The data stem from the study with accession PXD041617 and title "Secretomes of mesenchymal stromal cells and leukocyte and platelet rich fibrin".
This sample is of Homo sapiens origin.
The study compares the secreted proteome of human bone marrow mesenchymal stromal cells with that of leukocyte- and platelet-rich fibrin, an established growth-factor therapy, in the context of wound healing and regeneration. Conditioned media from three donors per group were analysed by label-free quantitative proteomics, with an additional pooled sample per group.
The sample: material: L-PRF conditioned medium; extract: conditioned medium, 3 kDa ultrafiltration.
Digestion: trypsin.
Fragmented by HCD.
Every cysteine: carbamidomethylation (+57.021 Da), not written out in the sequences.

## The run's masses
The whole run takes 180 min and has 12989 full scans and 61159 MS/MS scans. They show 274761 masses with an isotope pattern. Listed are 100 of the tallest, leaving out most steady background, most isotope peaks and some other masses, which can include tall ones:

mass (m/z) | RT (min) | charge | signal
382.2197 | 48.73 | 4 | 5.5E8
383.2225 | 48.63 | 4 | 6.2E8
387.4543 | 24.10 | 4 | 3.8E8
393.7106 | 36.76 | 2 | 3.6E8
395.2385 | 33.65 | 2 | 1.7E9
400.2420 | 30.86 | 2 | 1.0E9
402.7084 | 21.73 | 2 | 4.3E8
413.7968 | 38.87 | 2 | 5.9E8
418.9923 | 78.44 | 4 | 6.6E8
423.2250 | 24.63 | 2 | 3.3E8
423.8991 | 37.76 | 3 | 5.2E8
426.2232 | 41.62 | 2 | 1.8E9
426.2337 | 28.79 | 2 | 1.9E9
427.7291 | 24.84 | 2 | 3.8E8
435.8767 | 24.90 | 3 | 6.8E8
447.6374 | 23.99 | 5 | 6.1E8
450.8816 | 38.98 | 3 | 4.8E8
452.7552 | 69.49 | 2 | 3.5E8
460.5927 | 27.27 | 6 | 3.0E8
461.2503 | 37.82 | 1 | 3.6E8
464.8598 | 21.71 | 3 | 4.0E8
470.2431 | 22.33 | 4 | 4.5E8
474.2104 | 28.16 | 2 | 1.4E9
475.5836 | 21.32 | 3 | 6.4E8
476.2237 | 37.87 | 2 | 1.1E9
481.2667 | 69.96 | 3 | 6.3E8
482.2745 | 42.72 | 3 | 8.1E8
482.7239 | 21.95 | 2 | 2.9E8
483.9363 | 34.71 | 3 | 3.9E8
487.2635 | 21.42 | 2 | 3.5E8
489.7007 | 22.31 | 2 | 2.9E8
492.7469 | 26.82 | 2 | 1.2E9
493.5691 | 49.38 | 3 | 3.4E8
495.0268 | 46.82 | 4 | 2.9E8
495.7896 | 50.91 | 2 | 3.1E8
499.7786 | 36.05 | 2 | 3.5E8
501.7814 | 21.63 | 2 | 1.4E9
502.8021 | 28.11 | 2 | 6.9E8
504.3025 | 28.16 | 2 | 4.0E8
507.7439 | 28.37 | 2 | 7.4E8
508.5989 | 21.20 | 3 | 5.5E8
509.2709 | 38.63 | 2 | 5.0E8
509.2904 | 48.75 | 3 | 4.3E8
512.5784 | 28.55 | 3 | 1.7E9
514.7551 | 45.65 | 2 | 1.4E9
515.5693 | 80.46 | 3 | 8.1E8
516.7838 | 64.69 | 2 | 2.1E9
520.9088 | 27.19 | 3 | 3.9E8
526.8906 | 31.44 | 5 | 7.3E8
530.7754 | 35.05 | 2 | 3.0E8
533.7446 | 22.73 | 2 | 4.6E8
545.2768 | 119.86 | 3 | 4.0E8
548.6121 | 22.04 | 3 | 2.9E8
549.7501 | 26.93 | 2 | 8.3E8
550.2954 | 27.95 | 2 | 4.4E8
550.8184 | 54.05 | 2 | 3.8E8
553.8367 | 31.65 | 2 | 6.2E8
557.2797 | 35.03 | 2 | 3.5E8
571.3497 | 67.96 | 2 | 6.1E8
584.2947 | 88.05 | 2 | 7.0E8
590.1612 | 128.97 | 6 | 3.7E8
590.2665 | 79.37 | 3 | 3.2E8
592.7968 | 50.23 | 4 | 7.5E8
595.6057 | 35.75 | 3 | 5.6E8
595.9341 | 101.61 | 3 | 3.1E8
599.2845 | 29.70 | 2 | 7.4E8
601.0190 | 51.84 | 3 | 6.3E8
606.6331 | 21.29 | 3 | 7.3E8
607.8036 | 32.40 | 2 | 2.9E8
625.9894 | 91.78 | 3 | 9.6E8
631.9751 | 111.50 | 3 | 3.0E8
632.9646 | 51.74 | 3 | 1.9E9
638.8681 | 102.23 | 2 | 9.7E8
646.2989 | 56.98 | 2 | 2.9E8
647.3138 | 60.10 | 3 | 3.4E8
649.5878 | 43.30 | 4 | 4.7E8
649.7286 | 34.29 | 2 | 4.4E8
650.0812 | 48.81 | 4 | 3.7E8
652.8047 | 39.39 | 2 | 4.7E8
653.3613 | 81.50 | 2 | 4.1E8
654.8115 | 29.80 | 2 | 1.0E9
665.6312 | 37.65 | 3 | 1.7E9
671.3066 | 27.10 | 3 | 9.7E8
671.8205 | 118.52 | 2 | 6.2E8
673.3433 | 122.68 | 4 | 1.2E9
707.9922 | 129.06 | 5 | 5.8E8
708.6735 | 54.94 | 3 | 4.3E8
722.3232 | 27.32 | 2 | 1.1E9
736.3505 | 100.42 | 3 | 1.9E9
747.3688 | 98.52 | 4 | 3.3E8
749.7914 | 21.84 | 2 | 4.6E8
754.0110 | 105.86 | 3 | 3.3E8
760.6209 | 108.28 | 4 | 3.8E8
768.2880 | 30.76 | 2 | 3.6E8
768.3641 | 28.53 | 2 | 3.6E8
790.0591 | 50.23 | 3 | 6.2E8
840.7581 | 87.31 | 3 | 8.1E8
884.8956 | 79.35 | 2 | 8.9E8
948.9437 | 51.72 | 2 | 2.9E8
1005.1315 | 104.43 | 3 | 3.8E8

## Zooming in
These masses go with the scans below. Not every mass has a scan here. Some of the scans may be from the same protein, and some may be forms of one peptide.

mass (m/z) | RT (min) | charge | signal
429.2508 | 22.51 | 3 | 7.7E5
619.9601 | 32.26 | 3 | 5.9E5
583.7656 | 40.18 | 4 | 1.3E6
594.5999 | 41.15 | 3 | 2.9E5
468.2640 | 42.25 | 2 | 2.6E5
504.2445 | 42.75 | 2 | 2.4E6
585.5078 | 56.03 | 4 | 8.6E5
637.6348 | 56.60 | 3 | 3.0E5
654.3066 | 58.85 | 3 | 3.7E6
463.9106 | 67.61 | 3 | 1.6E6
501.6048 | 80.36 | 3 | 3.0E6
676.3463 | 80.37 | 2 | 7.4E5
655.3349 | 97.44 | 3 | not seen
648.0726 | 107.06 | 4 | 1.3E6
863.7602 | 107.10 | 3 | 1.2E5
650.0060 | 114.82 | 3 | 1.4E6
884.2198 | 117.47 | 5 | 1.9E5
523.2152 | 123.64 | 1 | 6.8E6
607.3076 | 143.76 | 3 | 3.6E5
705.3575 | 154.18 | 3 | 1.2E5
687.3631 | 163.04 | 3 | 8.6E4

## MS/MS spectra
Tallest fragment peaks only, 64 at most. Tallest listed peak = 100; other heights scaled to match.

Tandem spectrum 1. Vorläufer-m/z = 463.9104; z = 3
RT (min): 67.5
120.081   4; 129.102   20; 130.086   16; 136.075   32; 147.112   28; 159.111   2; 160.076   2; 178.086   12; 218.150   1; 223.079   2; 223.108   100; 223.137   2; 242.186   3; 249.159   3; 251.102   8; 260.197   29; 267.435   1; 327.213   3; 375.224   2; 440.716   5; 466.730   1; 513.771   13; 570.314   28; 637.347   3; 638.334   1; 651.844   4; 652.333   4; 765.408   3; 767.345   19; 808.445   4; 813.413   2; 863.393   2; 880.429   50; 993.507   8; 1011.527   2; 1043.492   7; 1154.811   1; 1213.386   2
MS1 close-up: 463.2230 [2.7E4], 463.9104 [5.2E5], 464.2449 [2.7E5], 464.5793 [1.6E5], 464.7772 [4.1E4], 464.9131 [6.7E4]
Top hit: SYLGRFYQDLK (0.99)
Annotated peaks:
a_2	223.108
Y immonium	136.075
y_2	260.197
y_1	147.112
y_9++	570.314
y_1-H2O	129.102
y_1-NH3	130.086
y_8++	513.771
b_2	251.102
y_10++	651.844
F immonium	120.081
y_2-H2O	242.186
internal-LGR	327.213
y_6	813.413
y_3	375.224

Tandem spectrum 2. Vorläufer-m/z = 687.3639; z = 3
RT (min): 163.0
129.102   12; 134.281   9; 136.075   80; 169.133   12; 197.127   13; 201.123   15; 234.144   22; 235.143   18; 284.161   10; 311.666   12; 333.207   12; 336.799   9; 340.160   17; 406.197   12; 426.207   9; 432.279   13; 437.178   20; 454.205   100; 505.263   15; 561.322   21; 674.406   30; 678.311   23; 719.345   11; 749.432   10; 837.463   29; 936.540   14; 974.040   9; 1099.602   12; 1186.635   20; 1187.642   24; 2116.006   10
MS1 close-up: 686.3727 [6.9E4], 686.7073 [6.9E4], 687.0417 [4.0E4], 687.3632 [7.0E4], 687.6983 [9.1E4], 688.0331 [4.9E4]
Top hit: [Gln->pyro-Glu]-QLPGGQNPVSYVYLEVVSK (0.99)
Annotated peaks:
internal-PGGQN	454.205
Y immonium	136.075
y_6	674.406
y_7	837.463
y_10 13C	1187.642
b_7	678.311
y_2	234.144
y_5	561.322
y_10	1186.635
internal-QNP	340.160
internal-VYLE	505.263
y_8	936.540
a_2	197.127
y_4	432.279
internal-YLE	406.197
y_9	1099.602
y_1-H2O	129.102
y_3	333.207
internal-PVS	284.161

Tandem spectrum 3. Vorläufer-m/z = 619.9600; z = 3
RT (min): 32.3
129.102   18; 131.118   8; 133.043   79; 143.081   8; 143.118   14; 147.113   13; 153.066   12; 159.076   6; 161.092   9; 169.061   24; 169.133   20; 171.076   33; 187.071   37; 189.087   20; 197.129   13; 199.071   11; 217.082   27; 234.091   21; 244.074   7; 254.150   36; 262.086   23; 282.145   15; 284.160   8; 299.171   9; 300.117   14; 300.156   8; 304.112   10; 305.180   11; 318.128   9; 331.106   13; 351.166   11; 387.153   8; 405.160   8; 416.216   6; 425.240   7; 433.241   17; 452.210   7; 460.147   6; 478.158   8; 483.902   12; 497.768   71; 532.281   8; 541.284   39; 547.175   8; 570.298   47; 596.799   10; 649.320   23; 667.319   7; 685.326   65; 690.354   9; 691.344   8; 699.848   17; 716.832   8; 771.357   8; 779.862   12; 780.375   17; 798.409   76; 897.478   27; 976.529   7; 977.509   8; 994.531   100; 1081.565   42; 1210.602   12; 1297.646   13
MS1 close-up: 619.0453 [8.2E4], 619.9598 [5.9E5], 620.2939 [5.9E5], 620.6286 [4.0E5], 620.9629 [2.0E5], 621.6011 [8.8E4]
Top hit: EGICTSESPVIDHQGTK (0.99)
Annotated peaks:
y_9	994.531
C(cam) immonium	133.043
y_7	798.409
y_9++	497.768
y_6	685.326
y_5	570.298
y_10	1081.565
y_10++	541.284
b_2	187.071
internal-TS-H2O	171.076
y_8	897.478
internal-SE	217.082
b_2-H2O	169.061
y_12++	649.320
internal-CT	262.086
internal-CT-CO	234.091
internal-TS	189.087
internal-PV-CO	169.133
y_1-H2O	129.102
y_13++	699.848
y_4	433.241
b_3-H2O	282.145
internal-TSE-H2O	300.117
internal-PV	197.129
y_12	1297.646
y_1	147.113
y_14++	779.862
y_11	1210.602
y_3	305.180
internal-SE-H2O	199.071
internal-SES	304.112
y_11-H2O++	596.799
internal-TS-CO	161.092
internal-TSE	318.128
internal-PVIDHQ	690.354
y_9-NH3	977.509
internal-SPV	284.160
y_14-NH3++	771.357
b_3	300.156
y_10-H2O++	532.281
internal-TSES	405.160
internal-CTSE	478.158
y_6-H2O	667.319
internal-PVID	425.240
y_9-H2O	976.529
internal-CT-H2O	244.074
y_4-NH3	416.216
a_2	159.076

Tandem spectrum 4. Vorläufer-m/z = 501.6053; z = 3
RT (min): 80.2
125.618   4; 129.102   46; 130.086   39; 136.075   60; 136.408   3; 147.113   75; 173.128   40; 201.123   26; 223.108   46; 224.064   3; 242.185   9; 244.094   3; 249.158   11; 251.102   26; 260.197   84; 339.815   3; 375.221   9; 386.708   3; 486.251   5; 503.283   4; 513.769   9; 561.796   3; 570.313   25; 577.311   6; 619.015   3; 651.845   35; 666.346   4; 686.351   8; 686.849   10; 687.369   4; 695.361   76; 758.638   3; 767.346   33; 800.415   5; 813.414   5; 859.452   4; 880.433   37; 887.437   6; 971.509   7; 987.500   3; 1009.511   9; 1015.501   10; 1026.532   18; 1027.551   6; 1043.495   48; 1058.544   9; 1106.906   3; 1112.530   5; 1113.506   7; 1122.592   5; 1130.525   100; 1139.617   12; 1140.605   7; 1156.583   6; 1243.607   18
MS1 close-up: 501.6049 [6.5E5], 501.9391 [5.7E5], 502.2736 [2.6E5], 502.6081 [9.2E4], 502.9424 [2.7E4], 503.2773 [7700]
Compared with scan 1, this peptide measures about 113.08 Da heavier. The peaks in common include scan 1's y_1, y_2, y_3, y_6, y_8++, y_9++ and y_10++.
Top hit: ISYLGRFYQDLK (0.99)
Annotated peaks:
y_2	260.197
y_11++	695.361
y_1	147.113
Y immonium	136.075
y_1-H2O	129.102
internal-SY-CO	223.108
a_2	173.128
y_1-NH3	130.086
y_10++	651.845
internal-SY	251.102
b_2	201.123
y_9++	570.313
b_10	1243.607
y_8	1026.532
y_9	1139.617
y_11-NH3++	686.849
y_3	375.221
y_8++	513.769
y_2-H2O	242.185
y_8-NH3	1009.511
y_11-H2O++	686.351
y_9-NH3	1122.592
y_6	813.414
y_4-NH3	486.251
y_5	666.346
y_4	503.283
y_9-NH3++	561.796
internal-QD	244.094

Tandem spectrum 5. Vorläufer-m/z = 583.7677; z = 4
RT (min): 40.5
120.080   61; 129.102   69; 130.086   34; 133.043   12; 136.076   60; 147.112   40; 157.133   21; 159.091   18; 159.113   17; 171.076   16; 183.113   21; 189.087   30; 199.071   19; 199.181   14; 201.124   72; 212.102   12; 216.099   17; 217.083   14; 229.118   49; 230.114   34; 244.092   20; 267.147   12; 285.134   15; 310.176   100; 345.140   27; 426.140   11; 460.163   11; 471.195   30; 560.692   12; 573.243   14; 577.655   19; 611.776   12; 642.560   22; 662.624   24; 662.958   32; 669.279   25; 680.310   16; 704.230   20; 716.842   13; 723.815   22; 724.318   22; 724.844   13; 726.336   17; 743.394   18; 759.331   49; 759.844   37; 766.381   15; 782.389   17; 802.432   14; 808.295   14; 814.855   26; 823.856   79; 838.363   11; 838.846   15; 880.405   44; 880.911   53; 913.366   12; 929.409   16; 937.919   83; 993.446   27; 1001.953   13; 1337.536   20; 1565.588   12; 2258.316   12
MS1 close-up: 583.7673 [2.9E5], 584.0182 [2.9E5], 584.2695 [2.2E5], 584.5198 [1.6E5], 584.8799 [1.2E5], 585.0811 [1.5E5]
Top hit: IDTQDIEASHYRGYGNSDYK (0.99)
Annotated peaks:
y_2	310.176
y_16++	937.919
y_14++	823.856
a_2	201.124
y_1-H2O	129.102
Y immonium	136.076
y_15++ 13C	880.911
y_13++	759.331
b_2	229.118
y_15++	880.405
y_1	147.112
y_1-NH3	130.086
internal-TQ	230.114
internal-DT-CO	189.087
y_17-NH3++	993.446
internal-DTQ	345.140
y_14-H2O++	814.855
y_12++ 13C	724.318
y_12++	723.815
internal-QD	244.092
internal-DT-H2O	199.071
internal-QD-CO	216.099
y_11++	680.310
y_16-NH3++	929.409
b_5	573.243
internal-DT	217.083
y_17++	1001.953
y_10++	611.776
internal-TQ-H2O	212.102
internal-DTQD	460.163

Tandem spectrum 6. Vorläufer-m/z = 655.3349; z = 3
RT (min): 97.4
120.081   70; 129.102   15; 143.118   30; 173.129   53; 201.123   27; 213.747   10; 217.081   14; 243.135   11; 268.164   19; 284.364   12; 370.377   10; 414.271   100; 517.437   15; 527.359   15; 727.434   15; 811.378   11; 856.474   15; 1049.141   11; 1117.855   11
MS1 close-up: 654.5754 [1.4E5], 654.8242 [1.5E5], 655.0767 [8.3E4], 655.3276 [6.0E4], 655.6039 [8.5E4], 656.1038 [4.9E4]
Top hit: TVIESTGGFSEEAEIPGIK (0.90)
Annotated peaks:
y_4	414.271
F immonium	120.081
a_2	173.129
b_2	201.123
internal-IPG	268.164
y_5	527.359
y_1-H2O	129.102
y_7	727.434
y_8	856.474
internal-ES	217.081
internal-IE	243.135

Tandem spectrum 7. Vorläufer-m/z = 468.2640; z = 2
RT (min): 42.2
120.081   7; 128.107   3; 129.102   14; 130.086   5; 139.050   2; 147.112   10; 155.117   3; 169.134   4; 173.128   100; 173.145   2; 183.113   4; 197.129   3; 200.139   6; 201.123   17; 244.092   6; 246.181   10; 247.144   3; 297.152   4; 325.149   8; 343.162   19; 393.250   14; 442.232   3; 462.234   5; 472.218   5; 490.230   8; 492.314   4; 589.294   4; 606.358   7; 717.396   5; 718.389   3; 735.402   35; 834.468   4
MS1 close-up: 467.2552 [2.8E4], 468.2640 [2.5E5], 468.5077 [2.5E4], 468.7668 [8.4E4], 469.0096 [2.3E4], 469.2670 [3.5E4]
Top hit: TVENVFVK (0.99)
Annotated peaks:
a_2	173.128
y_6	735.402
internal-VEN	343.162
b_2	201.123
y_3	393.250
y_1-H2O	129.102
y_2	246.181
y_1	147.112
internal-ENVF	490.230
internal-VEN-H2O	325.149
y_5	606.358
F immonium	120.081
internal-EN	244.092
y_6-H2O	717.396
y_1-NH3	130.086
y_4	492.314
y_7	834.468
b_2-H2O	183.113
internal-VF	247.144
internal-VENV	442.232

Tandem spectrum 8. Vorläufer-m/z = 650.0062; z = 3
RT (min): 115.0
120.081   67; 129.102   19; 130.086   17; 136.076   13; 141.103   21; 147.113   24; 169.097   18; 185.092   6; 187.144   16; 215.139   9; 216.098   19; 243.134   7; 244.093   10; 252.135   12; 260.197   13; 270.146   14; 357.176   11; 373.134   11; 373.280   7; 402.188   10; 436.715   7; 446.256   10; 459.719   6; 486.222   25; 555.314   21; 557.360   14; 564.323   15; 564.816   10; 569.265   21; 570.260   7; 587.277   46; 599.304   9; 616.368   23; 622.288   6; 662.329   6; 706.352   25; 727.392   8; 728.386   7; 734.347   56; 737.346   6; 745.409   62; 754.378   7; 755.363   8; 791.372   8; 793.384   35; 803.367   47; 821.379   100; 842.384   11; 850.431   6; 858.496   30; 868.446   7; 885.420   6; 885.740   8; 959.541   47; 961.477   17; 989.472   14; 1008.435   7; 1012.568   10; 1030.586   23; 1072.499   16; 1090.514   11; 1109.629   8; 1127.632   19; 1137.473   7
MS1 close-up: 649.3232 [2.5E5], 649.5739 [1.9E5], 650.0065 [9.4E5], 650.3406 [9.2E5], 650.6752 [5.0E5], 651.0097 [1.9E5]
Top hit: DRDVTFSPATIENELIK (0.99)
Annotated peaks:
b_7	821.379
F immonium	120.081
y_6	745.409
b_6	734.347
b_7-H2O	803.367
y_8	959.541
b_5	587.277
a_7	793.384
y_7	858.496
a_6	706.352
internal-IENE	486.222
y_1	147.113
y_5	616.368
y_9	1030.586
y_10-H2O++	555.314
internal-PA-CO	141.103
b_5-H2O	569.265
y_1-H2O	129.102
y_10	1127.632
internal-EN-CO	216.098
internal-PA	169.097
y_1-NH3	130.086
a_9	961.477
y_3++	187.144
b_10-H2O	1072.499
y_10++	564.323
b_9	989.472
internal-PAT	270.146
y_2	260.197
internal-PAT-H2O	252.135
internal-IEN	357.176
b_10	1090.514
internal-ENE	373.134
internal-EN	244.093
b_7-H2O++	402.188
y_9-H2O	1012.568
internal-TI	215.139
y_6-H2O	727.392
y_10-H2O	1109.629
internal-IE	243.134
y_6-NH3	728.386
y_3	373.280
b_5-NH3	570.260
internal-SP	185.092
b_8++	459.719

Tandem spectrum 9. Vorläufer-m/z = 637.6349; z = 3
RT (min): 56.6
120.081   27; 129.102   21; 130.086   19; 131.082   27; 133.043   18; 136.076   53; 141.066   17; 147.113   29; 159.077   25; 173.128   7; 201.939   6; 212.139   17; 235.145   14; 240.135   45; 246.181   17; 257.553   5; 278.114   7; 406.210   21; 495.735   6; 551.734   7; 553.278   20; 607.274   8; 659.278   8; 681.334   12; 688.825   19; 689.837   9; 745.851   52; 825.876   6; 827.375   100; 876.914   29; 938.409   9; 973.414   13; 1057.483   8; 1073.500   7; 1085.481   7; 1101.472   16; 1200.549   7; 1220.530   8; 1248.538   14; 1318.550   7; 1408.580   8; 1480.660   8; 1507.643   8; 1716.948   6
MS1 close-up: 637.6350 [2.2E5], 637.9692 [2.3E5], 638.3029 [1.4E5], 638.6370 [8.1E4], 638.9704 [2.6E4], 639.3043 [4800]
Top hit: GTVYNYRTSGMQFCVK (0.99)
Annotated peaks:
y_13++	827.375
Y immonium	136.076
y_12++	745.851
b_3-H2O	240.135
y_1	147.113
y_14++	876.914
F immonium	120.081
a_2	131.082
b_2	159.077
y_1-H2O	129.102
y_3	406.210
y_4	553.278
y_1-NH3	130.086
y_11++	688.825
C(cam) immonium	133.043
y_2	246.181
b_2-H2O	141.066
y_5	681.334
y_8-H2O	938.409
y_9	1057.483
b_11-NH3++	607.274
internal-YN	278.114

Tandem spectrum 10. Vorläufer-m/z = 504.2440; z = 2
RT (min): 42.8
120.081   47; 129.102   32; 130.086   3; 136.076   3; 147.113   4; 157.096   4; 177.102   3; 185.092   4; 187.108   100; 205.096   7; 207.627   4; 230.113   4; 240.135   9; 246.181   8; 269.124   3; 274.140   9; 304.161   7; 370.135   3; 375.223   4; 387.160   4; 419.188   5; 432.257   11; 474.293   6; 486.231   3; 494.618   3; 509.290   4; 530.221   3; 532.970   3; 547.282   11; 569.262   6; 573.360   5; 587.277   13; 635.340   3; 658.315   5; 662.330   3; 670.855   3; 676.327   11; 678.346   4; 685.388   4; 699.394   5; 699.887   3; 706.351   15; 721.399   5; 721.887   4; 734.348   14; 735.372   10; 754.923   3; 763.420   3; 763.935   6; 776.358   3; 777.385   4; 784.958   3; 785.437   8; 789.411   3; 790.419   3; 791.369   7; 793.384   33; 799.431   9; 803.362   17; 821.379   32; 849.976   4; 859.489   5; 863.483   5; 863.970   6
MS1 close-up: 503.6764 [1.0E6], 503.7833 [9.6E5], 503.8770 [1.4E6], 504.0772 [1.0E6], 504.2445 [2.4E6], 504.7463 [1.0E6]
Against scan 8, this peptide measures about 940.52 Da lighter. Shared peaks include that scan's b_5, b_6 and b_7. Shifted by that mass: that scan's y_10 to 187.108 (y_2 here).
Top hit: DRDVTFSPA (0.98)
Annotated peaks:
y_2	187.108
F immonium	120.081
a_7	793.384
b_7	821.379
b_7-H2O	803.362
a_6	706.351
b_6	734.348
b_5	587.277
y_3	274.140
b_5-H2O	569.262
internal-SP-CO	157.096
b_3	387.160
internal-SP	185.092
b_4	486.231
b_3-NH3	370.135

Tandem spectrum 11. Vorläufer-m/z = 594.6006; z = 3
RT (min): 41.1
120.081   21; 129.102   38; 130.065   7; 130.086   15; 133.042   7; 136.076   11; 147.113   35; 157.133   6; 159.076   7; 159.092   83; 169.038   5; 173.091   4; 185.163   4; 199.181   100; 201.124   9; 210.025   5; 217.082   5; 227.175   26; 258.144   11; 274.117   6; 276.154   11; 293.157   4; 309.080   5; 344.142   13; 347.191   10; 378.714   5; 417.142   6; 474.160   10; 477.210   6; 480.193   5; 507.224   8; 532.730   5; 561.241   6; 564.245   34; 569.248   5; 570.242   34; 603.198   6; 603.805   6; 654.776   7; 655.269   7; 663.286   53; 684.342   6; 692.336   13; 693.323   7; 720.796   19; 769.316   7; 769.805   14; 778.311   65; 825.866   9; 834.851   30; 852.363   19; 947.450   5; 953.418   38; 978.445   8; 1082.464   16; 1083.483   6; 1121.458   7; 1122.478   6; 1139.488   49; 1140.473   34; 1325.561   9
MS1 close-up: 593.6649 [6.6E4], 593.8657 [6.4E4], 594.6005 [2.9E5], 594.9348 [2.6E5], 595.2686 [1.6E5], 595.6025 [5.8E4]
Top hit: ILDDWGETCKGCAEK (0.99)
Annotated peaks:
a_2	199.181
W immonium	159.092
y_13++	778.311
y_11++	663.286
y_10	1139.488
y_1-H2O	129.102
y_8	953.418
y_1	147.113
y_10++	570.242
y_5	564.245
y_14++	834.851
b_2	227.175
y_12++	720.796
y_7	852.363
y_9	1082.464
y_1-NH3	130.086
y_13-NH3++	769.805
y_6	692.336
internal-LDD	344.142
y_2	276.154
y_2-H2O	258.144
internal-DDWG	474.160
y_3	347.191
y_11	1325.561
y_4	507.224
y_10-H2O	1121.458
y_11-NH3++	654.776
y_13-H2O++	769.316
C(cam) immonium	133.042
internal-DDW	417.142
y_10-H2O++	561.241
y_5-NH3++	274.117
y_8++	477.210
y_9-H2O++	532.730

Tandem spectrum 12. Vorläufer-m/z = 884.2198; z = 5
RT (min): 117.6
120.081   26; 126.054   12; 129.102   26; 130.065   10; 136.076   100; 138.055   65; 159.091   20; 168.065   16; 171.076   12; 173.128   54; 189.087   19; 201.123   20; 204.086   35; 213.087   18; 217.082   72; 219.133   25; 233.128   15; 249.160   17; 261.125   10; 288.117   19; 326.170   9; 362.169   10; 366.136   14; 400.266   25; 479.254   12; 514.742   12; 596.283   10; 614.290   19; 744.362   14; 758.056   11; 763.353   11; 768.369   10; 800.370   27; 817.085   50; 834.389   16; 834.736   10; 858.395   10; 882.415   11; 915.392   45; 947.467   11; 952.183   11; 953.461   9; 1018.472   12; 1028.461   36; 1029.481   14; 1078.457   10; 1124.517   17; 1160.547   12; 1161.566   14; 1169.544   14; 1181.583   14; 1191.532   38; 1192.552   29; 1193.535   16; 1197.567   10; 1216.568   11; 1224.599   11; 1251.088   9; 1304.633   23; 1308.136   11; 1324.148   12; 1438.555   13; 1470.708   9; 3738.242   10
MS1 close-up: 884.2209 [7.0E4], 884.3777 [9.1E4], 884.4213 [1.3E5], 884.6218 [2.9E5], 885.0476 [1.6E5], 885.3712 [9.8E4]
Top hit: TDAPDLPEENQAREGYRAIAYSSLSQSYLYIDWTDNHK (0.60); alternatively anything else (0.40)
Annotated peaks:
Y immonium	136.076
b_2	217.082
y_7	915.392
y_9	1191.532
y_8	1028.461
y_6	800.370
y_1-H2O	129.102
y_10	1304.633
W immonium	159.091
a_2	189.087
y_5	614.290
b_3	288.117
y_8++	514.742
b_22++	1224.599
y_9++	596.283
internal-PDL	326.170

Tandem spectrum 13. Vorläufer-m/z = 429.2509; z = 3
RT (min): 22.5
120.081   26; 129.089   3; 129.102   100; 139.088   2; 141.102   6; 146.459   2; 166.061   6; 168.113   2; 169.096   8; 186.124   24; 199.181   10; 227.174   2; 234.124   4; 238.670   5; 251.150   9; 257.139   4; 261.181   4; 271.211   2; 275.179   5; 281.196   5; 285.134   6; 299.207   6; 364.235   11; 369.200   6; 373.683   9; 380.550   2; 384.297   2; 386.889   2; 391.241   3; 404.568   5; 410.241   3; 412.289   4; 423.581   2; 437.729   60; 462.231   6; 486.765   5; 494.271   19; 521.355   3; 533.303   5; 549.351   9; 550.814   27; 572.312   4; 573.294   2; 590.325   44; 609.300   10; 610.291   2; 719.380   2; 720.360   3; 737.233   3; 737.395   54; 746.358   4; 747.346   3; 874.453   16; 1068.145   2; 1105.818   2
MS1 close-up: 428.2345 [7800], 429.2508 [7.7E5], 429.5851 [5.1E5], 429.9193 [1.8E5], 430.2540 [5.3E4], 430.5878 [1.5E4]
Top hit: GKIIHFGTREK (0.99)
Annotated peaks:
y_1-H2O	129.102
y_7++	437.729
y_6	737.395
y_5	590.325
y_9++	550.814
F immonium	120.081
b_2	186.124
y_8++	494.271
y_7	874.453
internal-IIH	364.235
internal-II-CO	199.181
b_5	549.351
internal-IH	251.150
b_2-NH3	169.096
y_6++	369.200
internal-HF	285.134
b_3	299.207
b_3-H2O++	141.102
y_4	533.303
b_5++	275.179
b_3-H2O	281.196
internal-HF-CO	257.139
b_4	412.289
y_5-H2O	572.312
y_6-NH3	720.360
a_5	521.355
y_10+++	410.241
a_4	384.297
a_3	271.211
y_5-NH3	573.294
internal-II	227.174
y_6-H2O	719.380
b_2-H2O	168.113

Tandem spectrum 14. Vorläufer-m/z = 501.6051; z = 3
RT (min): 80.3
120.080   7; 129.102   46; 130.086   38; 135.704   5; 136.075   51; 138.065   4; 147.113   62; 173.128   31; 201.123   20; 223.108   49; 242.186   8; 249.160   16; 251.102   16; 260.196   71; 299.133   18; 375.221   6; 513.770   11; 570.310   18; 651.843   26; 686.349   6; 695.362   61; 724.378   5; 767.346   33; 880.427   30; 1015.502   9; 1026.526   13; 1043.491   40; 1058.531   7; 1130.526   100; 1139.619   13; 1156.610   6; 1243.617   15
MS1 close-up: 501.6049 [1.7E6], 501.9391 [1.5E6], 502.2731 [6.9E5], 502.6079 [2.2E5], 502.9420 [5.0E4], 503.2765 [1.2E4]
Same precursor as scan 4 and at about the same time. Recurring here: that scan's y_2, y_3, y_8, y_8++, y_9, y_9++, y_10++ and y_11++.
Top hit: ISYLGRFYQDLK (0.99)
Annotated peaks:
y_2	260.196
y_1	147.113
y_11++	695.362
Y immonium	136.075
internal-SY-CO	223.108
y_1-H2O	129.102
y_1-NH3	130.086
a_2	173.128
y_10++	651.843
b_2	201.123
y_9++	570.310
internal-SY	251.102
b_10	1243.617
y_8	1026.526
y_9	1139.619
y_8++	513.770
y_2-H2O	242.186
F immonium	120.080
y_11-H2O++	686.349
y_3	375.221

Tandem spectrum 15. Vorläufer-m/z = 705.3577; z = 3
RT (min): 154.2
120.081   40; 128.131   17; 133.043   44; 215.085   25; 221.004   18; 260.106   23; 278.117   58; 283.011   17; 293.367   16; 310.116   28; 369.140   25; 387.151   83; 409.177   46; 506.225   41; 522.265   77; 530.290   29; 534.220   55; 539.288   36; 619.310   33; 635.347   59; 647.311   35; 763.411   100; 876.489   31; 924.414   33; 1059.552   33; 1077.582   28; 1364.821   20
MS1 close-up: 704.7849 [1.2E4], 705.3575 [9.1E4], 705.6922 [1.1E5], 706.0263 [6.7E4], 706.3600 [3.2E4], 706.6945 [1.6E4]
Top hit: DGHVILQLNSIPSSDFLCV (0.99)
Annotated peaks:
b_7	763.411
internal-PSSD	387.151
b_5	522.265
b_6	635.347
y_2	278.117
internal-PSSDF	534.220
b_4	409.177
C(cam) immonium	133.043
F immonium	120.081
b_10++	539.288
b_10-H2O	1059.552
y_8	924.414
b_8	876.489
b_10-H2O++	530.290
b_10	1077.582
b_3	310.116
y_2-H2O	260.106

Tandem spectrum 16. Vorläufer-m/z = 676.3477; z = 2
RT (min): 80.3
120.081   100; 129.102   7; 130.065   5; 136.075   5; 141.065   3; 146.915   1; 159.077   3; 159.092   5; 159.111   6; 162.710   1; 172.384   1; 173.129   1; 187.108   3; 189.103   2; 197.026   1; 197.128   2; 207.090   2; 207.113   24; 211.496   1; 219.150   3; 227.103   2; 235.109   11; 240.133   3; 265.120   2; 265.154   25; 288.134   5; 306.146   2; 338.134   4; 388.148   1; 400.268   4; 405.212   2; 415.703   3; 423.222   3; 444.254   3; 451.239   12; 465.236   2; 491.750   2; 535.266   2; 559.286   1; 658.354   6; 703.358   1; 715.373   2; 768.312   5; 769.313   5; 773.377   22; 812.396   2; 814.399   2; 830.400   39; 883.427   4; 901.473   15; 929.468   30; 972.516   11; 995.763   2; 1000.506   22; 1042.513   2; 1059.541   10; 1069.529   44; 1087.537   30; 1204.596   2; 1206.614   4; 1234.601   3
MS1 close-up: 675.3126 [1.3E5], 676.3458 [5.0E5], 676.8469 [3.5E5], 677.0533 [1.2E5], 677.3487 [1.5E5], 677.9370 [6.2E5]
Top hit: SVTRVDDGVASFV (0.99)
Annotated peaks:
F immonium	120.081
b_11-H2O	1069.529
b_8	830.400
b_9	929.468
b_11	1087.537
y_2	265.154
internal-SF-CO	207.113
b_7	773.377
b_10	1000.506
a_9	901.473
internal-SF	235.109
a_10	972.516
a_11	1059.541
b_6	658.354
a_2	159.111
internal-ASF-H2O	288.134
a_12	1206.614
b_8++	415.703
y_4	423.222
b_2	187.108
internal-AS-H2O	141.065
internal-AS	159.077
b_12	1234.601
b_4	444.254
b_8-H2O	812.396
b_9++	465.236
b_11-H2O++	535.266
y_4-H2O	405.212
internal-ASF	306.146
b_10-H2O++	491.750

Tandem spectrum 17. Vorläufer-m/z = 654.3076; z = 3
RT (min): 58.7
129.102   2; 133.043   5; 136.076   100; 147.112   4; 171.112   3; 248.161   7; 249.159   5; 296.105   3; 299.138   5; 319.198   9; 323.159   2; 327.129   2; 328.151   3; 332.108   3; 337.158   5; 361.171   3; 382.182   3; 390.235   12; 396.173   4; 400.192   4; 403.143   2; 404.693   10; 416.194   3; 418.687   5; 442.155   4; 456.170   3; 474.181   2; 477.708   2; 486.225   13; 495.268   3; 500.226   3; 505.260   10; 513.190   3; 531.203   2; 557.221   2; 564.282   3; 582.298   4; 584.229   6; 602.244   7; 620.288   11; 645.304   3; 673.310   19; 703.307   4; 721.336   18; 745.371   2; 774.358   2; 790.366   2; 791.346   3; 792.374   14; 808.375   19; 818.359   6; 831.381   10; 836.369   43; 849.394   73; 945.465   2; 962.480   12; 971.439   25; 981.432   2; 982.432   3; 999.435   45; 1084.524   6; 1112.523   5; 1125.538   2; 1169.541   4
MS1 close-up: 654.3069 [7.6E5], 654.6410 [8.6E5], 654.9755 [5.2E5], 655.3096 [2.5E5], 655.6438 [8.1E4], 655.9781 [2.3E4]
Top hit: ENRLCYYIGATDDAATK (0.99)
Annotated peaks:
Y immonium	136.076
y_9	849.394
b_7	999.435
b_6	836.369
a_7	971.439
b_5	673.310
a_6	808.375
y_7	721.336
y_8	792.374
y_10	962.480
y_4	390.235
y_6	620.288
y_5	505.260
y_9-H2O	831.381
y_3	319.198
y_2	248.161
a_8	1084.524
b_6-H2O	818.359
b_8	1112.523
b_5++	337.158
b_6++	418.687
C(cam) immonium	133.043
y_1	147.112
b_9	1169.541
b_3	400.192
b_3-H2O	382.182
b_7++	500.226
internal-TDD	332.108
y_9-H2O++	416.194
b_4-H2O	495.268
internal-IG	171.112
b_5-H2O++	328.151
y_7++	361.171
y_8-H2O	774.358
y_1-H2O	129.102
y_11	1125.538
internal-ATDD	403.143
b_7-H2O	981.432

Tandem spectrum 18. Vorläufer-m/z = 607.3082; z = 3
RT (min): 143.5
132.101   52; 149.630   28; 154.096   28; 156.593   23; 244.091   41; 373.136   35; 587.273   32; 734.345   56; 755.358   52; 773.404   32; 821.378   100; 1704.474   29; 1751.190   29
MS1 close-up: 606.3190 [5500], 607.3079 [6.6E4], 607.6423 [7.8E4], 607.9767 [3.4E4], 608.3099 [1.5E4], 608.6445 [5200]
Relative to scan 8, the neutral mass is about 128.09 Da lighter. Recurring here: scan 8's b_5, b_6 and b_7. Moved by the same mass: that scan's y_2 to 132.101 (y_1 here).
Top hit: DRDVTFSPATIENELI (0.90)
Annotated peaks:
b_7	821.378
b_6	734.345
y_1	132.101
internal-EN	244.091
internal-ENE	373.136
b_5	587.273

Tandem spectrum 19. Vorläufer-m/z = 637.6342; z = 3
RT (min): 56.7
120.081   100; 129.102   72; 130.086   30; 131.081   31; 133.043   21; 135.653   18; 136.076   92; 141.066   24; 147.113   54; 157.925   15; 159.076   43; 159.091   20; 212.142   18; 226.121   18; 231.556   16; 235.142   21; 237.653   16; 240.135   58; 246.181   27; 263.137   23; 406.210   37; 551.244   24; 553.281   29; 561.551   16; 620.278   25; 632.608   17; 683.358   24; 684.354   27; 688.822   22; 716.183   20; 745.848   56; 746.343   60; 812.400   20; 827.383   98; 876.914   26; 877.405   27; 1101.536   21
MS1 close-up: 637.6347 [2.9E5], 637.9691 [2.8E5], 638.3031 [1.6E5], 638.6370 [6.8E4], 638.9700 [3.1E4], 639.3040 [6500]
Same precursor as scan 9 and at about the same time. Shared peaks include scan 9's y_1, y_2, y_3, y_4, y_11++, y_12++, y_13++ and y_14++.
Top hit: GTVYNYRTSGMQFCVK (0.99)
Annotated peaks:
F immonium	120.081
y_13++	827.383
Y immonium	136.076
y_1-H2O	129.102
y_12++ 13C	746.343
b_3-H2O	240.135
y_12++	745.848
y_1	147.113
b_2	159.076
y_3	406.210
a_2	131.081
y_1-NH3	130.086
y_4	553.281
y_2	246.181
y_14++	876.914
b_2-H2O	141.066
internal-VY	263.137
y_11++	688.822
C(cam) immonium	133.043
internal-VY-CO	235.142

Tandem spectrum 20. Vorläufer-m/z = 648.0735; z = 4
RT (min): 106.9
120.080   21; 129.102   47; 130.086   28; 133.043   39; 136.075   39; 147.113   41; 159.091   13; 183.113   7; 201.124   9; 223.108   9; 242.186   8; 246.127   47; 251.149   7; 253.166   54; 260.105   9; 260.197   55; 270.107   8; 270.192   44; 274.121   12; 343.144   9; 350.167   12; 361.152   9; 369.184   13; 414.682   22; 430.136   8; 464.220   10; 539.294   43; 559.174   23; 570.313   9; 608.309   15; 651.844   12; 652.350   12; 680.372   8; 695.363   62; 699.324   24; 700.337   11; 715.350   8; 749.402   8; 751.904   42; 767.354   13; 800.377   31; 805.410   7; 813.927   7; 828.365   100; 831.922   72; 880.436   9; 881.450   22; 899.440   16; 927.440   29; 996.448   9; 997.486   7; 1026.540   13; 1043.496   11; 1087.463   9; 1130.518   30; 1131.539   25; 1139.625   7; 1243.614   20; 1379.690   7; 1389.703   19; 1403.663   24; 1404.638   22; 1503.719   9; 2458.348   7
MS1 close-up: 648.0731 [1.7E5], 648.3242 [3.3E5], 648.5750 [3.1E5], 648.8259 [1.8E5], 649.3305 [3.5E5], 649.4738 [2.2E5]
Compared with scan 4, the neutral mass is about 1086.47 Da heavier. Recurring here: that scan's y_1, y_2, y_8, y_9, y_9++, y_10++ and y_11++.
Top hit: LRPGDCEVCISYLGRFYQDLK (0.99)
Annotated peaks:
b_7	828.365
y_13++	831.922
y_11++	695.363
y_2	260.197
b_2-NH3	253.166
y_1-H2O	129.102
internal-CI-CO	246.127
b_2	270.192
b_5	539.294
y_12++	751.904
y_1	147.113
Y immonium	136.075
C(cam) immonium	133.043
a_7	800.377
b_8	927.440
y_1-NH3	130.086
b_6	699.324
b_7++	414.682
y_14++	881.450
F immonium	120.080
y_11	1389.703
a_8	899.440
y_8	1026.540
y_10++ 13C	652.350
y_10++	651.844
internal-CI	274.121
b_6++	350.167
b_8++	464.220
y_9++	570.313
internal-VC	260.105
b_9	1087.463
internal-IS	201.124
internal-CIS-H2O	343.144
internal-CIS	361.152
internal-PGD	270.107
y_2-H2O	242.186
internal-PGDC	430.136
y_9	1139.625
internal-IS-H2O	183.113

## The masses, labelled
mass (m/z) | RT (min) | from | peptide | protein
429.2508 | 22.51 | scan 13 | GKIIHFGTREK | C5
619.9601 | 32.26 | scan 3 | EGICTSESPVIDHQGTK | C5
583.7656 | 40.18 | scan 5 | IDTQDIEASHYRGYGNSDYK | C5
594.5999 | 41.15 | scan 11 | ILDDWGETCKGCAEK | MANF
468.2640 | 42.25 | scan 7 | TVENVFVK | C5
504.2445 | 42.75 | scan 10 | DRDVTFSPA | MANF
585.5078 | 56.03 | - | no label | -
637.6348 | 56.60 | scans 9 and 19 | GTVYNYRTSGMQFCVK | C5
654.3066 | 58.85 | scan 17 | ENRLCYYIGATDDAATK | MANF
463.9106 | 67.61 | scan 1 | SYLGRFYQDLK | MANF
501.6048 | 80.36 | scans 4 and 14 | ISYLGRFYQDLK | MANF
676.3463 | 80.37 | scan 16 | SVTRVDDGVASFV | C5
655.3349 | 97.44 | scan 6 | TVIESTGGFSEEAEIPGIK | C5
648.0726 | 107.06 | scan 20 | LRPGDCEVCISYLGRFYQDLK | MANF
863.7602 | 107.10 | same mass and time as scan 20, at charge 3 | LRPGDCEVCISYLGRFYQDLK | MANF
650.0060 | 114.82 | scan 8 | DRDVTFSPATIENELIK | MANF
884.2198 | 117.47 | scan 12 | TDAPDLPEENQAREGYRAIAYSSLSQSYLYIDWTDNHK (uncertain) | C5, if the peptide is right
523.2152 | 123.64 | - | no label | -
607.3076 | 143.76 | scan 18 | DRDVTFSPATIENELI | MANF
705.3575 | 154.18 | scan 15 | DGHVILQLNSIPSSDFLCV | C5
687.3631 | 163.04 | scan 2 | [Gln->pyro-Glu]-QLPGGQNPVSYVYLEVVSK | C5

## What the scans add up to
- Scans 1, 4, 8, 10, 11, 14, 17, 18 and 20: 8 peptides of Mesencephalic astrocyte-derived neurotrophic factor (MANF, P55145). These scans cover residues 25-62, 71-87 and 143-157 of its 182 residues.
- Scans 2, 3, 5, 6, 7, 9, 13, 15, 16 and 19: 9 peptides of Complement C5 (C5, P01031). These scans cover residues 91-109, 328-346, 409-421, 507-517, 843-858, 863-879, 1381-1400, 1457-1475 and 1569-1576 of its 1676 residues. Scan 12 may belong here too.